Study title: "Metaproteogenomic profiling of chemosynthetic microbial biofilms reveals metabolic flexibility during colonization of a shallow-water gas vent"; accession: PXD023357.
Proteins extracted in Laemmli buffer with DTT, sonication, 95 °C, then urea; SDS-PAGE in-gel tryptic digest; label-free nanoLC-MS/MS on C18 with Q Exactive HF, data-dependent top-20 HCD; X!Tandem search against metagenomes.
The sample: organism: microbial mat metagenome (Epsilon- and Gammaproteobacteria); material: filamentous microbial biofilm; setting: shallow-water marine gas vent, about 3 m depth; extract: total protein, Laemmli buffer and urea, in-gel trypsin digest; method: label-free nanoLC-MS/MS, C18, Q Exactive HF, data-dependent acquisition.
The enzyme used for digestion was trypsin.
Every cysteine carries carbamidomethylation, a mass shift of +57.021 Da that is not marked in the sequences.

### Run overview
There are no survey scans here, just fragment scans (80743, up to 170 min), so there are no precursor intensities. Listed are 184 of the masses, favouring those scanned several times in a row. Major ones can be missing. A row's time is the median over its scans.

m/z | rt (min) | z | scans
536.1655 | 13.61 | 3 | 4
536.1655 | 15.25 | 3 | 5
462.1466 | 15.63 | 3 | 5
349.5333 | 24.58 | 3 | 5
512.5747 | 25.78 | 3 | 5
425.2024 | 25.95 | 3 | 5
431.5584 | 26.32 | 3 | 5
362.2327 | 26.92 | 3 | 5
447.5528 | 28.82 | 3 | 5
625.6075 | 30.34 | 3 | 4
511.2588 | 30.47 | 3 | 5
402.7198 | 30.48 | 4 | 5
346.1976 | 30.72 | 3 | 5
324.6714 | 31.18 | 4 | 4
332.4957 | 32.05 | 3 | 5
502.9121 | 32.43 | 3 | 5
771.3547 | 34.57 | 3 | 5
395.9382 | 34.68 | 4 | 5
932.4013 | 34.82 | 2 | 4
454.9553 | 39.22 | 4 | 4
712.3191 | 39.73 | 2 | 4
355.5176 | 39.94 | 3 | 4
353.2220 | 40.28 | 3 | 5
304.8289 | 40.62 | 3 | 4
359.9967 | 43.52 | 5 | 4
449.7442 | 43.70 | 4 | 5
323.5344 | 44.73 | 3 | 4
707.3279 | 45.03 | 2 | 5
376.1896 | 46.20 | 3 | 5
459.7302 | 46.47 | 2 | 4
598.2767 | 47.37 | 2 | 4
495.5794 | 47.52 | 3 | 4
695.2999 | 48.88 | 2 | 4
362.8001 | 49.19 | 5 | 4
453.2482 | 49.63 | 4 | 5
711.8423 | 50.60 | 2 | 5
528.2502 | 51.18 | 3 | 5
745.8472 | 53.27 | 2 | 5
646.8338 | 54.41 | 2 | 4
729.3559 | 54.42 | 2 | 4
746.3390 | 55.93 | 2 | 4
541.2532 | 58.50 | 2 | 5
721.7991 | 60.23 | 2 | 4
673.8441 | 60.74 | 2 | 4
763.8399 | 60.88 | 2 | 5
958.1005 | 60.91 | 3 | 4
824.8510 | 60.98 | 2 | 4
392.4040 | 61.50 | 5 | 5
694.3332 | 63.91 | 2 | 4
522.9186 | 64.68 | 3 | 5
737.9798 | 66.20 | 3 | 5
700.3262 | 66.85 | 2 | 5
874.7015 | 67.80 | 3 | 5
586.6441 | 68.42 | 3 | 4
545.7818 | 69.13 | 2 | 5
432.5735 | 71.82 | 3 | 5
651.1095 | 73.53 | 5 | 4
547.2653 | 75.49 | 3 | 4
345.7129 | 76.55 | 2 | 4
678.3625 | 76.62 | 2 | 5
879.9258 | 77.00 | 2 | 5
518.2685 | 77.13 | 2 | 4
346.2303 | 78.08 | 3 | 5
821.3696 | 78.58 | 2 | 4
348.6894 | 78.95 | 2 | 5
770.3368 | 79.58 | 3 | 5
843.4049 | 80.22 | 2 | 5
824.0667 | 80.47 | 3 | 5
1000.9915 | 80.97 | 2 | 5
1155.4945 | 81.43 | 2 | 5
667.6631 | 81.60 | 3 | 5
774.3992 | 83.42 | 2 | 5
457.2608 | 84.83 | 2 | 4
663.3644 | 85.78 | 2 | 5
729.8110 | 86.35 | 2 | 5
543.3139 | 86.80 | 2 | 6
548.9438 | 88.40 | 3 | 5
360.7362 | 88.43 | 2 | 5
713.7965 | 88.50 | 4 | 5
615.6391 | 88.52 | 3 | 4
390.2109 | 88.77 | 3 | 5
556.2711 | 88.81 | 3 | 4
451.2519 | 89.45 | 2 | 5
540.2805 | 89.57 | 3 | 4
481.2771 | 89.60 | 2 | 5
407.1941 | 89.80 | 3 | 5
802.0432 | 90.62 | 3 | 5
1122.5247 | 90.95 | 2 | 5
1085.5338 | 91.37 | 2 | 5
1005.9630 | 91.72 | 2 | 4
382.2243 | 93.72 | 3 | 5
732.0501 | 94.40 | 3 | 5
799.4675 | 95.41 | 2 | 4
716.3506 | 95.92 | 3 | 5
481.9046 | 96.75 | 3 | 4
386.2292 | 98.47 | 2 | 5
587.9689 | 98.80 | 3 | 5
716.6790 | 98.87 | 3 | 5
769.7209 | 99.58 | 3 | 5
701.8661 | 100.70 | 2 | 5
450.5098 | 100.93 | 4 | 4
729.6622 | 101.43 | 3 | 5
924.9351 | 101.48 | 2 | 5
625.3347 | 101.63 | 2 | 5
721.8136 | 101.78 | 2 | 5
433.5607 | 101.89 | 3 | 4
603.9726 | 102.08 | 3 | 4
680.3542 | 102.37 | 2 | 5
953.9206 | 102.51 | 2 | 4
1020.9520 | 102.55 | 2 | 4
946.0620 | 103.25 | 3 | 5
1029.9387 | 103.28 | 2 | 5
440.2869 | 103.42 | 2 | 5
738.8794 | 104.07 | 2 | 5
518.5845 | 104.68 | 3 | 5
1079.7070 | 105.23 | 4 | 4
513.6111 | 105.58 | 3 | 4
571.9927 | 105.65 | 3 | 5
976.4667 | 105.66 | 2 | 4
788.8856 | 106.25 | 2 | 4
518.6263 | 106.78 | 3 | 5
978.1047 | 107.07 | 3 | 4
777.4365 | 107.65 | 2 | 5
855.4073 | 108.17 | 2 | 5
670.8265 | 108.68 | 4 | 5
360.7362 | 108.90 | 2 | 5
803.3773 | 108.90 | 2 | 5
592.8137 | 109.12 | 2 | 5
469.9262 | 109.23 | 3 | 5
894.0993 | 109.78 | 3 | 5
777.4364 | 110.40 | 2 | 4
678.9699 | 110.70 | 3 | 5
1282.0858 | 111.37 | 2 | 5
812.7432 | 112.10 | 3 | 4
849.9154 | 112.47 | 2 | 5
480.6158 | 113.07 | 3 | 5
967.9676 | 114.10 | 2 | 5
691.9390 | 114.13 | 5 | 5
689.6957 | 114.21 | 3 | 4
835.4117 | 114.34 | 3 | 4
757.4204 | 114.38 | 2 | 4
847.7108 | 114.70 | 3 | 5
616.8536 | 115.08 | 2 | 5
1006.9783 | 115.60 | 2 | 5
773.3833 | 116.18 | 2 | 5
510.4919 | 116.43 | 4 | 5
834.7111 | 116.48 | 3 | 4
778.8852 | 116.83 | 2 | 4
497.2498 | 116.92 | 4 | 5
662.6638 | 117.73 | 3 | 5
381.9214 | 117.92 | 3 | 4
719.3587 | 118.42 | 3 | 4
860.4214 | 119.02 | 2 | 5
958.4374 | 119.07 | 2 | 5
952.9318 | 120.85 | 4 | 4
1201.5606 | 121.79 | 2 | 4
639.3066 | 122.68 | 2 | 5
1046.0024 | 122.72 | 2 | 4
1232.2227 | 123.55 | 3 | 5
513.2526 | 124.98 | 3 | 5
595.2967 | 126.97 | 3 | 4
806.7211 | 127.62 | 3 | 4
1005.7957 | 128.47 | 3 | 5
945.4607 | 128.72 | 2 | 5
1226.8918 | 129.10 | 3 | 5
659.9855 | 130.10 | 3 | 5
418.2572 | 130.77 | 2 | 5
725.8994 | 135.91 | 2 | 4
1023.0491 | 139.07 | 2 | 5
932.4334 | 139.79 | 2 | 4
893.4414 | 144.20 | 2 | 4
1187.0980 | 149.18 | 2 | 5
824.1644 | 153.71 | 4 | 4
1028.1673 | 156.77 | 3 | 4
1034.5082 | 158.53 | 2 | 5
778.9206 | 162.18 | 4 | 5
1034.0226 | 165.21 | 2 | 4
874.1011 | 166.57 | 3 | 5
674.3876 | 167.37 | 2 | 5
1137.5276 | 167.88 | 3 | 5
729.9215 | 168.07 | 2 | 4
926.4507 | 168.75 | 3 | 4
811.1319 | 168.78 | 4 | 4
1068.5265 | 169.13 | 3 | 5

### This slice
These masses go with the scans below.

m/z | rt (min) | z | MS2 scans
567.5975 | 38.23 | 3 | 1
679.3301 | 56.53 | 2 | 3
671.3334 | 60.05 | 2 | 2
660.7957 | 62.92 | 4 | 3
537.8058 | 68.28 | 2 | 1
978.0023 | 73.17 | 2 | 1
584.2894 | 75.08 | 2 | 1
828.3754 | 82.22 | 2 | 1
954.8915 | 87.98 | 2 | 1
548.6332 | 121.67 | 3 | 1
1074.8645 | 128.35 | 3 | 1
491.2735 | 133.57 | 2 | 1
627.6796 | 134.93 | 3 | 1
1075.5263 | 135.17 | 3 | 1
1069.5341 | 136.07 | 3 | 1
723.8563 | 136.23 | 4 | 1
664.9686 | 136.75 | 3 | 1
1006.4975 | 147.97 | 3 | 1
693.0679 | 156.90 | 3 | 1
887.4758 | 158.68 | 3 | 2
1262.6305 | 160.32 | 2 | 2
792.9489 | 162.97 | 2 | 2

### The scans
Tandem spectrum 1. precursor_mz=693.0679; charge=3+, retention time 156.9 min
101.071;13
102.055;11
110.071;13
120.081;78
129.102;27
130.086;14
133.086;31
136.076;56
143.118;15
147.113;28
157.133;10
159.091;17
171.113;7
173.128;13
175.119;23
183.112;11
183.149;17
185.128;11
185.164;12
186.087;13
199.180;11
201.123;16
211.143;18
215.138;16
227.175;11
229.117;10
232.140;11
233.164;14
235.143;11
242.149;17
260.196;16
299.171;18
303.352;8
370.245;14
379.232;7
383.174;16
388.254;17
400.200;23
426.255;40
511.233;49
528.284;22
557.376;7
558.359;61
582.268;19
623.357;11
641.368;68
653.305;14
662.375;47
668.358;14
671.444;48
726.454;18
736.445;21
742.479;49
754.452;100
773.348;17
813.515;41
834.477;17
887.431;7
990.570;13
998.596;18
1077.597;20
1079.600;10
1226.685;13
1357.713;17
Fragment annotation: 101.07: imm. Q | 129.10: y1-H2O | 130.09: y1-NH3 | 143.12: internal LG-CO | 147.11: y1 | 157.13: internal AL-CO | 171.11: internal LG | 173.13: internal LS-CO | 183.11: internal LS-H2O | 183.15: a2 | 185.13: internal AL | 186.09: internal GQ | 201.12: internal LS | 211.14: b2 | 242.15: internal IQ | 260.20: y2 | 299.17: internal GIQ | 370.25: y3-H2O | 383.17: internal PPMG | 388.25: y3 | 511.23: internal PPMGQ | 528.28: internal PLSVM | 558.36: y5 | 582.27: internal PPMGQA | 623.36: b6-H2O | 641.37: b6 | 662.38: y13 2+ | 671.44: y6 | 726.45: a7 | 736.45: b7-H2O | 742.48: y7 | 754.45: b7 | 813.52: y8 | 998.60: y10 | 1079.60: b10 | 1226.69: y12
Matches: {"LPLSVMIPPMGQAALGIQIK": "confident, 99%"}

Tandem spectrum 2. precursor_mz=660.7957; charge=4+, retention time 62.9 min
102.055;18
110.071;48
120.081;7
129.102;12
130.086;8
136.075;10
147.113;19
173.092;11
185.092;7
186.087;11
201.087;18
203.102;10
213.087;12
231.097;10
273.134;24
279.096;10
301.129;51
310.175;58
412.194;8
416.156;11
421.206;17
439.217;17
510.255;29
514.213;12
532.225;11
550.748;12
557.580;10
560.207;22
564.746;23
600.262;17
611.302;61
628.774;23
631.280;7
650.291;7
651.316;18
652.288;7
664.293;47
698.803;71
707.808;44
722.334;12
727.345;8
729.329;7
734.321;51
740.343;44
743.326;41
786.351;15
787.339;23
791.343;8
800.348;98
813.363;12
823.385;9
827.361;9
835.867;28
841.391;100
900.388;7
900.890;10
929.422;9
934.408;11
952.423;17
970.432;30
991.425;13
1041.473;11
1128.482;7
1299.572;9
Fragment annotation: 102.06: imm. E | 110.07: imm. H | 120.08: imm. F | 129.10: y1-H2O | 130.09: y1-NH3 | 136.08: imm. Y | 147.11: y1 | 173.09: internal TA | 186.09: internal AN | 201.09: internal AE | 203.10: internal E(me)S-CO | 213.09: internal E(me)S-H2O | 231.10: internal E(me)S | 273.13: a2 | 279.10: internal YD | 301.13: b2 | 310.18: y2 | 416.16: b3 | 421.21: y3-H2O | 439.22: y3 | 510.26: y4 | 557.58: b17 3+ | 560.21: b5 | 564.75: b10 2+ | 600.26: b11 2+ | 611.30: y5 | 628.77: b12 2+ | 664.29: b13 2+ | 698.80: b14-H2O 2+ | 707.81: b14 2+ | 722.33: y6-H2O | 734.32: b15-H2O 2+ | 740.34: y6 | 743.33: b15 2+ | 787.34: b7 | 791.34: b16-H2O 2+ | 800.35: b16 2+ | 827.36: b17-NH3 2+ | 835.87: b17 2+ | 934.41: b8 | 952.42: y8-H2O | 970.43: y8 | 991.43: b9 | 1041.47: y9 | 1128.48: b10
Matches: {"HYDSGVQFGHAGASANAE(me)SETAEYK": "unlikely, 30%", "HYDSGVQFGHAGASANAESE(me)TAEYK": "unlikely, 25%", "another sequence or form": "possible, 45%"}

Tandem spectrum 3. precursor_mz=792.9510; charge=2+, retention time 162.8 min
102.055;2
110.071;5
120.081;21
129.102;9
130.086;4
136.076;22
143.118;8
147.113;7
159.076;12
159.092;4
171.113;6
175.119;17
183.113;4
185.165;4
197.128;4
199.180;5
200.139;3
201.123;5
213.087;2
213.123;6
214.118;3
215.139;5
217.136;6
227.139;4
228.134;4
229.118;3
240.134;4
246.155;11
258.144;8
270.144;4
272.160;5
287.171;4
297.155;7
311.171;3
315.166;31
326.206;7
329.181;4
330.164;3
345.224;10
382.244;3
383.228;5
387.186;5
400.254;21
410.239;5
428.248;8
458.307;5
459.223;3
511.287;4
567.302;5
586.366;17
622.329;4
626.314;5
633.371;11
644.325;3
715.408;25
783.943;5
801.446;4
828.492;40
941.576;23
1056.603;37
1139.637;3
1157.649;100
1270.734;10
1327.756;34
Fragment annotation: 102.06: imm. E | 175.12: y1 | 183.11: internal IS-H2O | 201.12: internal IS | 287.17: a3 | 297.16: b3-H2O | 315.17: b3 | 330.16: internal EIS | 387.19: internal GEIS | 400.25: a4 | 410.24: b4-H2O | 428.25: b4 | 626.31: b6-H2O | 644.33: b6 | 715.41: y7 | 783.94: prec-H2O 2+ | 828.49: y8 | 941.58: y9 | 1139.64: y11-H2O | 1157.65: y11 | 1270.73: y12
Matches: {"KGEISELLVGSPSIR": "probable, 85%", "KEGISELLVGSPSIR": "unlikely, 5%"}

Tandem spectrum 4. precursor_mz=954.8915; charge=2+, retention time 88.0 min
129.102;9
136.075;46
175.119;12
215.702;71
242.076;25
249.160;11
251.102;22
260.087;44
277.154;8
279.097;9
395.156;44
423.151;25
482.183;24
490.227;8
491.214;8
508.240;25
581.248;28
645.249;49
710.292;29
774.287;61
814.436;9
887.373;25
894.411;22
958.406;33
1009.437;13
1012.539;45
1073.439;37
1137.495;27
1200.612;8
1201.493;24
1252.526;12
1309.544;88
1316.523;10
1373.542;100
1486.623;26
Fragment annotation: 136.08: imm. Y | 175.12: y1 | 242.08: b3-H2O | 249.16: internal YL-CO | 251.10: internal DY-CO | 260.09: b3 | 277.15: internal YL | 279.10: internal DY | 395.16: a4 | 423.15: b4 | 645.25: y4 | 774.29: y5 | 887.37: y6 | 958.41: y7 | 1073.44: y8 | 1201.49: y9 | 1316.52: y10 | 1373.54: y11 | 1486.62: y12
Matches: {"GSDYLGDQDAIEFM(diox)CR": "probable, 85%", "another sequence or form": "unlikely, 15%"}

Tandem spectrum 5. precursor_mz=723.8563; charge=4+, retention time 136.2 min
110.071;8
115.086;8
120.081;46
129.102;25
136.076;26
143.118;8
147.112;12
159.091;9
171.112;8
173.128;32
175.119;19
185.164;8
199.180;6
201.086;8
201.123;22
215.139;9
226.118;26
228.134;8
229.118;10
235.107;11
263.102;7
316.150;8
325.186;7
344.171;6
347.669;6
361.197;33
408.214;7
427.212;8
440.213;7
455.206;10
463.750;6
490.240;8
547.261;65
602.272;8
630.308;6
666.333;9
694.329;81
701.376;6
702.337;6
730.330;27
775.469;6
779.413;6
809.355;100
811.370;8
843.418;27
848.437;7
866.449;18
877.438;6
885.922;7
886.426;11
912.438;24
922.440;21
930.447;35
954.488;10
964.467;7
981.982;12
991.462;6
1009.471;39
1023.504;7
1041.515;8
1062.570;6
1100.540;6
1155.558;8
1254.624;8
Fragment annotation: no assignments
Matches: unknown

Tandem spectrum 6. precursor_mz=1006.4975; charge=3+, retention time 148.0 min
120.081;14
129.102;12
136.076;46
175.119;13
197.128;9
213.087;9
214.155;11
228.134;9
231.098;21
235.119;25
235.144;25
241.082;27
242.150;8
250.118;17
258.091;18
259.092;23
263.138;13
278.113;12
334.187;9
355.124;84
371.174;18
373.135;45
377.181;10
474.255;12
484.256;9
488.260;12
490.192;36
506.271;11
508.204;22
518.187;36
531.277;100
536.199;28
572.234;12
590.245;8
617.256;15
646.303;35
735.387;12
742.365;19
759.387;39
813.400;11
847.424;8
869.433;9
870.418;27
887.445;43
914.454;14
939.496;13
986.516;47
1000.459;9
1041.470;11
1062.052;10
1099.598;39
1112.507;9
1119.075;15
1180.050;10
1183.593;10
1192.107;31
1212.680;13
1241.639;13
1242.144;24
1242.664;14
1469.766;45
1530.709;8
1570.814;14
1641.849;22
Fragment annotation: 120.08: imm. F | 136.08: imm. Y | 231.10: a2 | 241.08: b2-H2O | 259.09: b2 | 334.19: internal PHV | 355.12: b3-H2O | 373.14: b3 | 377.18: internal NYV | 508.20: a4 | 518.19: b4-H2O | 536.20: b4 | 617.26: b5-H2O | 939.50: y18 2+ | 1183.59: y22-NH3 2+ | 1192.11: y22 2+ | 1241.64: y23 2+ | 1242.14: y23 2+ isotope | 1641.85: y16
Matches: {"EENYVFNFPHVGTPSILVQLDGPTDKT": "possible, 60%", "another sequence or form": "possible, 40%"}

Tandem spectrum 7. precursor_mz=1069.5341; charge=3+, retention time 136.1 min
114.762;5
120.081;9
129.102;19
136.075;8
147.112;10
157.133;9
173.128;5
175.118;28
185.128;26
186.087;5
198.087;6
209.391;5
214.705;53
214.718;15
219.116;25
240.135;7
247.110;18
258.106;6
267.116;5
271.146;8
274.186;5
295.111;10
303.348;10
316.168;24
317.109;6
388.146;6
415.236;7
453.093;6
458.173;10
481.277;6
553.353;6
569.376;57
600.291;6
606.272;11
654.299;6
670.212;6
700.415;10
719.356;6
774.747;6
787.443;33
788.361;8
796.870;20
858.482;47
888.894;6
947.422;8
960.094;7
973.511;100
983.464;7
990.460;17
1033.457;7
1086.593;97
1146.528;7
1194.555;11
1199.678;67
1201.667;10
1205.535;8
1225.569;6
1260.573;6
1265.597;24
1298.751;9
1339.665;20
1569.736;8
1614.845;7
Fragment annotation: no assignments
Matches: none found

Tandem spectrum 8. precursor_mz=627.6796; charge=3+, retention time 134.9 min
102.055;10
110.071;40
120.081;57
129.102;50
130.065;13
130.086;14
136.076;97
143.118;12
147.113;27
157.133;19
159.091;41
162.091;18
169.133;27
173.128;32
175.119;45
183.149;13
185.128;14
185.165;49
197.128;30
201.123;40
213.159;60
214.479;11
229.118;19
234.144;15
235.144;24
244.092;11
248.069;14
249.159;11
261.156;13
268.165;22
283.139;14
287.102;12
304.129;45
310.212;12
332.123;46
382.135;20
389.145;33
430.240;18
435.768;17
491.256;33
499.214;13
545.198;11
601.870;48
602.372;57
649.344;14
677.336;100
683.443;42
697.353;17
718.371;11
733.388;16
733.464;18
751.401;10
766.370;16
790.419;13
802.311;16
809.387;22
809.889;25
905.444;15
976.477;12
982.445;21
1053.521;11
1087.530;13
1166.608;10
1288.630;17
Fragment annotation: 159.09: imm. W | 175.12: y1 | 491.26: y4 | 677.34: y5 | 790.42: y6 | 905.44: y7 | 976.48: y8 | 1288.63: y11
Matches: {"IIVPVAPSQADIWSTQR": "probable, 90%"}

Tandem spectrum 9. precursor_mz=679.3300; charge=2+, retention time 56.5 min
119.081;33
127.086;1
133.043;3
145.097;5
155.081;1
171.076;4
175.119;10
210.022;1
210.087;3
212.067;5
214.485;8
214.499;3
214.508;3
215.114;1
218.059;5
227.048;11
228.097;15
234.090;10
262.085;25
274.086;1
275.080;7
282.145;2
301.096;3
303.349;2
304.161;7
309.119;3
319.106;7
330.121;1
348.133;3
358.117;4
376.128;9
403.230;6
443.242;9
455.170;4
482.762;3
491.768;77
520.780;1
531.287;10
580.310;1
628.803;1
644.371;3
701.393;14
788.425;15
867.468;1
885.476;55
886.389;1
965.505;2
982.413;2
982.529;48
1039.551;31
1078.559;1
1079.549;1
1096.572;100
Fragment annotation: 127.09: internal GP-CO | 133.04: imm. C(cam) | 155.08: internal GP | 175.12: y1 | 218.06: internal CG | 234.09: a2 | 262.09: b2 | 275.08: internal CGG | 282.15: internal PP(ox)A | 301.10: b3-H2O | 304.16: y2 | 319.11: b3 | 348.13: a4 | 358.12: b4-H2O | 376.13: b4 | 403.23: y3 | 443.24: y8 2+ | 455.17: b5-H2O | 482.76: y9-H2O 2+ | 491.77: y9 2+ | 531.29: y4 | 580.31: internal PP(ox)AGIQ | 628.80: y12 2+ | 644.37: y5 | 701.39: y6 | 867.47: y8-H2O | 885.48: y8 | 965.51: y9-NH3 | 982.53: y9 | 1039.55: y10 | 1078.56: y11-H2O | 1079.55: y11-NH3 | 1096.57: y11
Matches: {"TCGGPP(ox)AGIQVER": "possible, 40%", "another sequence or form": "possible, 60%"}

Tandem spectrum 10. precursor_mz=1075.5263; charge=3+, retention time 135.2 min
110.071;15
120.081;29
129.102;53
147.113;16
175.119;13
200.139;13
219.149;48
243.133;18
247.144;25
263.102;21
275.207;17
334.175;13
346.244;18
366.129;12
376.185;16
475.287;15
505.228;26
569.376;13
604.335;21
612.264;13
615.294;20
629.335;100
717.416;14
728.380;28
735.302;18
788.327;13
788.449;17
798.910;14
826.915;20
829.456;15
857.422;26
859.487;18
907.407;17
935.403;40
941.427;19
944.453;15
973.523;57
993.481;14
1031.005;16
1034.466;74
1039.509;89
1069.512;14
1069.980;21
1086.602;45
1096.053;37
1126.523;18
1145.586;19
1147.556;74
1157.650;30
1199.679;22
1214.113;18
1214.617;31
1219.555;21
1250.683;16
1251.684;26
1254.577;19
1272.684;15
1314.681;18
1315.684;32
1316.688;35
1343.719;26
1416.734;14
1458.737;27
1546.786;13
Fragment annotation: 120.08: imm. F | 175.12: y1 | 569.38: y5 | 798.91: y15-H2O 2+ | 973.52: y9 | 1069.51: prec-H2O 3+ | 1069.98: b20 2+ | 1086.60: y10 | 1126.52: b21 2+ | 1199.68: y11 | 1219.56: b23 2+ | 1254.58: b24-NH3 2+
Matches: {"LAM(diox)VDSDKGQSNFNASNDVIIDASMPVVVR": "unlikely, 35%", "another sequence or form": "likely, 65%"}

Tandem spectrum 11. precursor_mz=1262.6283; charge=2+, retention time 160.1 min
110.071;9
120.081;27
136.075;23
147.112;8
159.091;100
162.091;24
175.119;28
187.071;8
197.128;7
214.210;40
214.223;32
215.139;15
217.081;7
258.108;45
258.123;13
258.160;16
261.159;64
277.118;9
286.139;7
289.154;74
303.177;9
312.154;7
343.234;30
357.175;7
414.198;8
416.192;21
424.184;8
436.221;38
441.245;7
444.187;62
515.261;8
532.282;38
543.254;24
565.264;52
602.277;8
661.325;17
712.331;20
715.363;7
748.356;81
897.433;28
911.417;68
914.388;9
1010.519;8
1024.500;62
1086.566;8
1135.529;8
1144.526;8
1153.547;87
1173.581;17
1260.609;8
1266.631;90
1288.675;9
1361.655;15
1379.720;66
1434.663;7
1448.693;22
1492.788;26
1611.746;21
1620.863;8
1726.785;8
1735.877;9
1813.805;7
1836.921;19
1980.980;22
Fragment annotation: 136.08: imm. Y | 159.09: imm. W | 175.12: y1 | 303.18: y2 | 357.18: internal DQI | 515.26: y4-NH3 | 532.28: y4 | 661.33: y5 | 748.36: y6 | 911.42: y7 | 1024.50: y8 | 1135.53: y9-H2O | 1153.55: y9 | 1266.63: y10
Matches: {"EAAWVGSTDQIVIELYSETQQR via the M+1 peak": "likely, 75%", "EAAWVGSTDQVIIELYSETQQR via the M+1 peak": "unlikely, 15%"}

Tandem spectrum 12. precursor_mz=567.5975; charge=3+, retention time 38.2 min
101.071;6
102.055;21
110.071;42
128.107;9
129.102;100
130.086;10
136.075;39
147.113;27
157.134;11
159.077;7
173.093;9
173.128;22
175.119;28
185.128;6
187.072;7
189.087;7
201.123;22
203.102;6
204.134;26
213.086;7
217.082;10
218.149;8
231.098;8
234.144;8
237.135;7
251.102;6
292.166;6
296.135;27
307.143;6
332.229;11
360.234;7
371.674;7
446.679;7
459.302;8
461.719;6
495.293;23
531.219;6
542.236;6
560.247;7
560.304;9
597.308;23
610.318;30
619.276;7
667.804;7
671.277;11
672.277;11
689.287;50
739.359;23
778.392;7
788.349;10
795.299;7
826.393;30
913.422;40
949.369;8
Fragment annotation: 102.06: imm. E | 110.07: imm. H | 129.10: y1-H2O | 130.09: y1-NH3 | 136.08: imm. Y | 147.11: y1 | 159.08: b2 | 189.09: internal SE-CO | 203.10: internal TE-CO | 204.13: y2 | 213.09: internal TE-H2O | 217.08: internal SE | 231.10: internal TE | 292.17: internal YK | 296.14: b3 | 332.23: y3 | 495.29: y4 | 531.22: internal HYTE | 542.24: b5-H2O | 560.25: b5 | 610.32: y5 | 671.28: b6-H2O | 689.29: b6 | 739.36: y6 | 788.35: b7 | 826.39: y7 | 913.42: y8
Matches: {"TGHYTEVSSEDYKGK": "confident, 99%"}

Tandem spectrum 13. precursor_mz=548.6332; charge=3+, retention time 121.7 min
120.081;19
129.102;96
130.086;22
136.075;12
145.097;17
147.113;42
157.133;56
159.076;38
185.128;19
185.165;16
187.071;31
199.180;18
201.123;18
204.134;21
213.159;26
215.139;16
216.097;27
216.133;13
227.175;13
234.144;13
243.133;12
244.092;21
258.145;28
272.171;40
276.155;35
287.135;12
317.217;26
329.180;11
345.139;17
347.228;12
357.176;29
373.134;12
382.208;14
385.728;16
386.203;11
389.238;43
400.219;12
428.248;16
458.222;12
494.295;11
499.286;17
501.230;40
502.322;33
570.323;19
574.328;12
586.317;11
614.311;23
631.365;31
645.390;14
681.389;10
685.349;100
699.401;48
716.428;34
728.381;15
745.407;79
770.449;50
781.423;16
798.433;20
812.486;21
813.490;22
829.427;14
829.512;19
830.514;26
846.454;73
Fragment annotation: 129.10: y1-H2O | 130.09: y1-NH3 | 147.11: y1 | 157.13: a2 | 159.08: internal DA-CO | 185.13: b2 | 187.07: internal DA | 199.18: internal LL-CO | 215.14: internal LT | 216.10: internal TN | 227.18: internal LL | 243.13: internal EL | 244.09: internal NE | 258.15: y2-H2O | 276.16: y2 | 329.18: internal LTN | 345.14: internal TNE | 357.18: internal NEL | 373.13: internal DAAD | 386.20: internal KDAA | 389.24: y3 | 428.25: b4 | 458.22: internal LTNE | 499.29: b5 | 502.32: y4 | 570.32: b6 | 631.37: y5 | 685.35: b7 | 728.38: y6-NH3 | 745.41: y6 | 798.43: b8 | 829.43: y7-NH3 | 846.45: y7
Matches: {"ALKDAADLTNELLEK": "confident, 99%"}

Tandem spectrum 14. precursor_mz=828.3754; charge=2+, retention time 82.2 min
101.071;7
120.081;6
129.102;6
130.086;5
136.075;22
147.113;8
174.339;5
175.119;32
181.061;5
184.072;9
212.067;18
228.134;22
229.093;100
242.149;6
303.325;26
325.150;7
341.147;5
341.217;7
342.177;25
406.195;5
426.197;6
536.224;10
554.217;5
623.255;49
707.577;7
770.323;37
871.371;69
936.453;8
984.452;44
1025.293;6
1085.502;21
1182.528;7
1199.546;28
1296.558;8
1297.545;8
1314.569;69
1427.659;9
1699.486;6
Fragment annotation: 120.08: imm. F | 175.12: y1 | 212.07: b2-NH3 | 228.13: internal NI | 229.09: b2 | 325.15: b3-NH3 | 342.18: b3 | 536.22: y4 | 554.22: b5-NH3 | 623.26: y5 | 770.32: y6 | 871.37: y7 | 984.45: y8 | 1085.50: y9 | 1182.53: y10-NH3 | 1199.55: y10 | 1296.56: y11-H2O | 1297.55: y11-NH3 | 1314.57: y11 | 1427.66: y12
Matches: {"NNIDNTLTFSSNCR": "confident, 99%"}

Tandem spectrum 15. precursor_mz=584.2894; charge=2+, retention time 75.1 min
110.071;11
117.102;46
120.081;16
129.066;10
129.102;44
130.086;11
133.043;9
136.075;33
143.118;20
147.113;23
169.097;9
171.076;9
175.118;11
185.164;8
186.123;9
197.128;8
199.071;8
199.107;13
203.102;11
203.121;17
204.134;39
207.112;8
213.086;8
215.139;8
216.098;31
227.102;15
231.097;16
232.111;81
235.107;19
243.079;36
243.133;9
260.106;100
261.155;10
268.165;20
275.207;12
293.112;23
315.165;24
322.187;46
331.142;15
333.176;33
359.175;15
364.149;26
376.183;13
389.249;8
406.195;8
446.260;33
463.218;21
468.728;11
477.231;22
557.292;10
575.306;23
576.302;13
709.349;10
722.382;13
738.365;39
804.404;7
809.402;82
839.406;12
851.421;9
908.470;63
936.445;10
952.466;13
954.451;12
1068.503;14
Fragment annotation: no assignments
Matches: unidentified

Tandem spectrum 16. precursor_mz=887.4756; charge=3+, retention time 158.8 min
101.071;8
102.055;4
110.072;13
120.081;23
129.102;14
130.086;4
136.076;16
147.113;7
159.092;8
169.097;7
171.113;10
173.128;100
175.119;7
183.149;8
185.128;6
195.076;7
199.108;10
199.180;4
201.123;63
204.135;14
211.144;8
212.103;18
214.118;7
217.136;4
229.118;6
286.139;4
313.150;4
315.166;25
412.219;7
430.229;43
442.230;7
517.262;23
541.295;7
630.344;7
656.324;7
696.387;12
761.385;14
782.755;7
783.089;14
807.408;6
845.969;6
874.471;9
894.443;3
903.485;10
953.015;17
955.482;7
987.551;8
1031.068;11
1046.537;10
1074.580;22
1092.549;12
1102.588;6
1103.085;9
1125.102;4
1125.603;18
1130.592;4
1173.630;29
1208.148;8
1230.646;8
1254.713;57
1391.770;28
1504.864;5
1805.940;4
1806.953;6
Fragment annotation: 102.06: imm. E | 110.07: imm. H | 129.10: y1-H2O | 130.09: y1-NH3 | 147.11: y1 | 159.09: imm. W | 169.10: internal PA | 171.11: internal AV | 173.13: a2 | 199.11: internal PT | 201.12: b2 | 204.14: y2 | 212.10: internal NP | 214.12: internal VN | 286.14: internal PTS | 313.15: internal NPT | 315.17: b3 | 412.22: b4 | 430.23: y4 | 442.23: internal PTSGV | 517.26: y5 | 541.30: internal PTSGVV | 630.34: y6 | 696.39: y13 2+ | 761.39: y7 | 782.76: y22 3+ | 783.09: y22 3+ isotope | 845.97: y15 2+ | 874.47: y8 | 903.49: y16 2+ | 953.02: y17 2+ | 987.55: y9 | 1031.07: y19 2+ | 1074.58: y20 2+ | 1125.10: y21 2+ | 1173.63: y22 2+ | 1230.65: y23 2+ | 1254.71: y12 | 1391.77: y13 | 1504.86: y14
Matches: {"TVNPTSGVVDWIHPAVLIMLSPEGK": "confident, 99%"}

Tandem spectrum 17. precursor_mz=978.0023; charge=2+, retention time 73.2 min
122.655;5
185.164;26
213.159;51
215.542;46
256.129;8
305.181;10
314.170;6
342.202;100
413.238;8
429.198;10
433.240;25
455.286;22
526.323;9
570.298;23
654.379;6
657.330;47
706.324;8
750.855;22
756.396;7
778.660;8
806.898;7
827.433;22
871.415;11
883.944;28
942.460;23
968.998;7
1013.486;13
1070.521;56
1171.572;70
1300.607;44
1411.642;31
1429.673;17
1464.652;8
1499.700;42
Fragment annotation: 185.16: a2 | 213.16: b2 | 305.18: y3 | 314.17: internal EIA | 342.20: b3 | 413.24: internal VEIA | 433.24: y5 | 455.29: b4 | 526.32: b5 | 570.30: y6 | 657.33: y7 | 706.32: y15-NH3 2+ | 806.90: y17 2+ | 871.42: y18 2+ | 1411.64: y15-NH3 | 1499.70: y16
Matches: {"LVEIANETGADAISHGATGK via the M+1 peak": "probable, 90%"}

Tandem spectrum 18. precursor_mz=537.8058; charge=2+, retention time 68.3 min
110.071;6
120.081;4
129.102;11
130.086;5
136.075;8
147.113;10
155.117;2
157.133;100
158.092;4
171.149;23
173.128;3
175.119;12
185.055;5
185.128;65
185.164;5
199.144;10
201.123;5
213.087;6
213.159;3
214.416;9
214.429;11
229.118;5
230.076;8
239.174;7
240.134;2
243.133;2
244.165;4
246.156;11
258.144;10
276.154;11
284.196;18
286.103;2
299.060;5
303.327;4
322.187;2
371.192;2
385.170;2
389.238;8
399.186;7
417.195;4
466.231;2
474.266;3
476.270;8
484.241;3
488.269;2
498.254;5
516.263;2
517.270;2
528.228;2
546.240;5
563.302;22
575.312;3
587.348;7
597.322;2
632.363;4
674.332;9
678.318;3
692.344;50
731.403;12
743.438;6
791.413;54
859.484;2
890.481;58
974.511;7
Fragment annotation: 129.10: y1-H2O | 130.09: y1-NH3 | 147.11: y1 | 157.13: a2 | 171.15: internal VV-CO | 173.13: internal SL-CO | 185.13: b2 | 185.16: internal IV-CO | 199.14: internal VV | 201.12: internal SL | 213.16: internal IV | 229.12: internal VE | 243.13: internal LE | 258.14: y2-H2O | 276.15: y2 | 284.20: b3 | 389.24: y3 | 417.20: internal ESSL | 476.27: y4 | 563.30: y5 | 674.33: y6-H2O | 692.34: y6 | 791.41: y7 | 890.48: y8
Matches: {"AIVVESSLEK": "confident, 99%"}

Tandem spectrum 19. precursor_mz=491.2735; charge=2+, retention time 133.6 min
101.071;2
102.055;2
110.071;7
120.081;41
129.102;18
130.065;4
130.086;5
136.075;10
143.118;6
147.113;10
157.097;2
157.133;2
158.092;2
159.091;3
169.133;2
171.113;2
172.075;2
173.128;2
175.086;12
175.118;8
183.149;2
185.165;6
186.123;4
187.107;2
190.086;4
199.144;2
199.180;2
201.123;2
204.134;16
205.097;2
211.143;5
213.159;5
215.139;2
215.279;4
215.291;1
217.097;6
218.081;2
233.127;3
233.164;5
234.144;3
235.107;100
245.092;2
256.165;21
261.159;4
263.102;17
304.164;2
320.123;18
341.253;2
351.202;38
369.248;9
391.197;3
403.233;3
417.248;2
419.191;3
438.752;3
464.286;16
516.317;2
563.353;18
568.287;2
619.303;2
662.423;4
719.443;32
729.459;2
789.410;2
Fragment annotation: 120.08: imm. F | 129.10: y1-H2O | 130.09: y1-NH3 | 147.11: y1 | 157.10: internal GV | 185.17: internal VL-CO | 186.12: y2-H2O | 187.11: y2-NH3 | 199.14: internal VV | 204.13: y2 | 205.10: internal FG | 213.16: internal VL | 233.16: internal LF-CO | 235.11: a2 | 245.09: b2-H2O | 256.17: internal GVV | 261.16: internal LF | 263.10: b2 | 304.16: internal FGV | 320.12: b3 | 351.20: y3 | 369.25: internal GVVL | 391.20: a4 | 403.23: internal FGVV | 417.25: internal VLFG | 419.19: b4 | 464.29: y4 | 563.35: y5 | 662.42: y6 | 719.44: y7
Matches: {"N(deam)FGVVLFGK": "confident, 99%"}

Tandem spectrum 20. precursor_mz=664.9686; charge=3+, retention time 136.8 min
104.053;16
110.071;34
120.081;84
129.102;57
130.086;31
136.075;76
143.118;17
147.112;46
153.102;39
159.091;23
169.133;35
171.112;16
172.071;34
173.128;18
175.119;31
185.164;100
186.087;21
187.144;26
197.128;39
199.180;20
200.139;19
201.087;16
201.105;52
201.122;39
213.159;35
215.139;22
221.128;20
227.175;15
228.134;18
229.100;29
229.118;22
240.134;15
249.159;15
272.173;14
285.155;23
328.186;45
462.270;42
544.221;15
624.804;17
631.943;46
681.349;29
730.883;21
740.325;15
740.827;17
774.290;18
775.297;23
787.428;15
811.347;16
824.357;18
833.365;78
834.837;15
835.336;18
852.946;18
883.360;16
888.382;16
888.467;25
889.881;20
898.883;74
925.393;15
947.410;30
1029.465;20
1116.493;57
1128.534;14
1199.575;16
Fragment annotation: 104.05: imm. M | 129.10: y1-H2O | 130.09: y1-NH3 | 136.08: imm. Y | 147.11: y1 | 159.09: imm. W | 169.13: a2 | 197.13: b2 | 631.94: y16 3+ | 740.33: y13 2+ | 740.83: y13 2+ isotope | 824.36: y7-NH3 | 833.37: y14 2+ | 889.88: y15-H2O 2+ | 898.88: y15 2+ | 947.41: y16 2+ | 1029.47: y9 | 1128.53: y10 | 1199.58: y11
Matches: {"VPMWELAVTSGCQYSVK and a calcium ion in place of two protons (+37.947 Da), position not fixed by the fragments": "probable, 90%"}

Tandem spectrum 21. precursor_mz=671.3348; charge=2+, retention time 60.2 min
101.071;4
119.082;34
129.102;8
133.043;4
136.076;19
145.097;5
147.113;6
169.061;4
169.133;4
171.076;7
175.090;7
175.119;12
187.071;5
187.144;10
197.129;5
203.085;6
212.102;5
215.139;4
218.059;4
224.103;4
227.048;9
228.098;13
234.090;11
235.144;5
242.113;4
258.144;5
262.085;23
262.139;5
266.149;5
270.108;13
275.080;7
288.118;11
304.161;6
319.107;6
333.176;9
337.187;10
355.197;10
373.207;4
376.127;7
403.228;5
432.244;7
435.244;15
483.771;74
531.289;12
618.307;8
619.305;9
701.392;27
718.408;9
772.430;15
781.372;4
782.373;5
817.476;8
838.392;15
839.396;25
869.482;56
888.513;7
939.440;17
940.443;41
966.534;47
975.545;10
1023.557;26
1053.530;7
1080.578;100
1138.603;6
Fragment annotation: 101.07: imm. Q | 133.04: imm. C(cam) | 175.12: y1 | 212.10: internal GGP | 218.06: internal CG | 234.09: a2 | 262.09: b2 | 266.15: internal PPA | 275.08: internal CGG | 304.16: y2 | 319.11: b3 | 376.13: b4 | 403.23: y3 | 435.24: y8 2+ | 483.77: y9 2+ | 531.29: y4 | 701.39: y6 | 772.43: y7 | 869.48: y8 | 939.44: b10 | 966.53: y9 | 1023.56: y10 | 1080.58: y11
Matches: {"TCGGPPAGIQVER": "confident, 99%"}

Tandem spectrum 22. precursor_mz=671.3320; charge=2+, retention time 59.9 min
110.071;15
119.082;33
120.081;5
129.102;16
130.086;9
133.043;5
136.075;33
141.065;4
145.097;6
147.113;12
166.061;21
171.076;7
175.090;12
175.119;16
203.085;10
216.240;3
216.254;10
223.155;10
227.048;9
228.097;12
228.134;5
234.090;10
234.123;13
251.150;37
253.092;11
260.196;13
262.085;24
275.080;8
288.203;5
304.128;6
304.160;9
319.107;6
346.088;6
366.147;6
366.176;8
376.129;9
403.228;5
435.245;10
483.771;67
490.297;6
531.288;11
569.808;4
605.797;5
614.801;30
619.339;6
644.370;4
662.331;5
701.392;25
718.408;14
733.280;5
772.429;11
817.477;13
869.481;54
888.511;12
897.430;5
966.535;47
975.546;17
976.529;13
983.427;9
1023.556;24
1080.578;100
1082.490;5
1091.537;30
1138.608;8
Same precursor as scan 21 and at about the same time. Recurring here: scan 21's y6, y7, y8, y8 2+, y9, y9 2+, y10 and y11.
Fragment annotation: 133.04: imm. C(cam) | 175.12: y1 | 228.13: internal QV | 234.09: a2 | 262.09: b2 | 275.08: internal CGG | 304.16: y2 | 319.11: b3 | 376.13: b4 | 403.23: y3 | 435.25: y8 2+ | 483.77: y9 2+ | 531.29: y4 | 644.37: y5 | 662.33: prec-H2O 2+ | 701.39: y6 | 772.43: y7 | 869.48: y8 | 966.54: y9 | 1023.56: y10 | 1080.58: y11
Matches: {"TCGGPPAGIQVER": "confident, 99%"}

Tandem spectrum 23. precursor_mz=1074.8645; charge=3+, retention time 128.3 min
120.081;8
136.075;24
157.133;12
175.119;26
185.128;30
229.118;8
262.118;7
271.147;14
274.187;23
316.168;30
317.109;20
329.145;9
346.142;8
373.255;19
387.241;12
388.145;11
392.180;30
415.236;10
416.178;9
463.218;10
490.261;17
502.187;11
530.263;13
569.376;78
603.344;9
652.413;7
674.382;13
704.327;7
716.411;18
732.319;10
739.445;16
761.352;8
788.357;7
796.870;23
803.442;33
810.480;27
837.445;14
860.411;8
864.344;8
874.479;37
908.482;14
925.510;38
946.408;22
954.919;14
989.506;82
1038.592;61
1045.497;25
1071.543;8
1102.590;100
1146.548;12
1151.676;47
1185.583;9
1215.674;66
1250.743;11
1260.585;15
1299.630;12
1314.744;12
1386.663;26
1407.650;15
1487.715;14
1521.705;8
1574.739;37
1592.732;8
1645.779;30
Fragment annotation: no assignments
Matches: no reliable match

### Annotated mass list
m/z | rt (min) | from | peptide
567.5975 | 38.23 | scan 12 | TGHYTEVSSEDYKGK
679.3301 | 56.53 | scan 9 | TCGGPP(ox)AGIQVER (only a guess)
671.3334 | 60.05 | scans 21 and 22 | TCGGPPAGIQVER
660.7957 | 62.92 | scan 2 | HYDSGVQFGHAGASANAE(me)SETAEYK (only a guess)
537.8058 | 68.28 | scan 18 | AIVVESSLEK
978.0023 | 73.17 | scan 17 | LVEIANETGADAISHGATGK via the M+1 peak
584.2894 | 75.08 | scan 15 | unassigned
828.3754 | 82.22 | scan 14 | NNIDNTLTFSSNCR
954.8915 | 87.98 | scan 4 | GSDYLGDQDAIEFM(diox)CR
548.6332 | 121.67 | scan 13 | ALKDAADLTNELLEK
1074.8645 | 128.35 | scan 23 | unassigned
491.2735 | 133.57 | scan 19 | N(deam)FGVVLFGK
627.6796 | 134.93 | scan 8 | IIVPVAPSQADIWSTQR
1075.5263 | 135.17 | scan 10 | LAM(diox)VDSDKGQSNFNASNDVIIDASMPVVVR (only a guess)
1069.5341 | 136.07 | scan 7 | unassigned
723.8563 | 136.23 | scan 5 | unassigned
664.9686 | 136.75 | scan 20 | VPMWELAVTSGCQYSVK, carrying a calcium ion in place of two protons (+37.947 Da) at an undetermined site
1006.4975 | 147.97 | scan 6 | EENYVFNFPHVGTPSILVQLDGPTDKT (uncertain)
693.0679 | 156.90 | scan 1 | LPLSVMIPPMGQAALGIQIK
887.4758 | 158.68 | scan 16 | TVNPTSGVVDWIHPAVLIMLSPEGK
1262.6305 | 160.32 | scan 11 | EAAWVGSTDQIVIELYSETQQR via the M+1 peak (uncertain)
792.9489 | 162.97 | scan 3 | KGEISELLVGSPSIR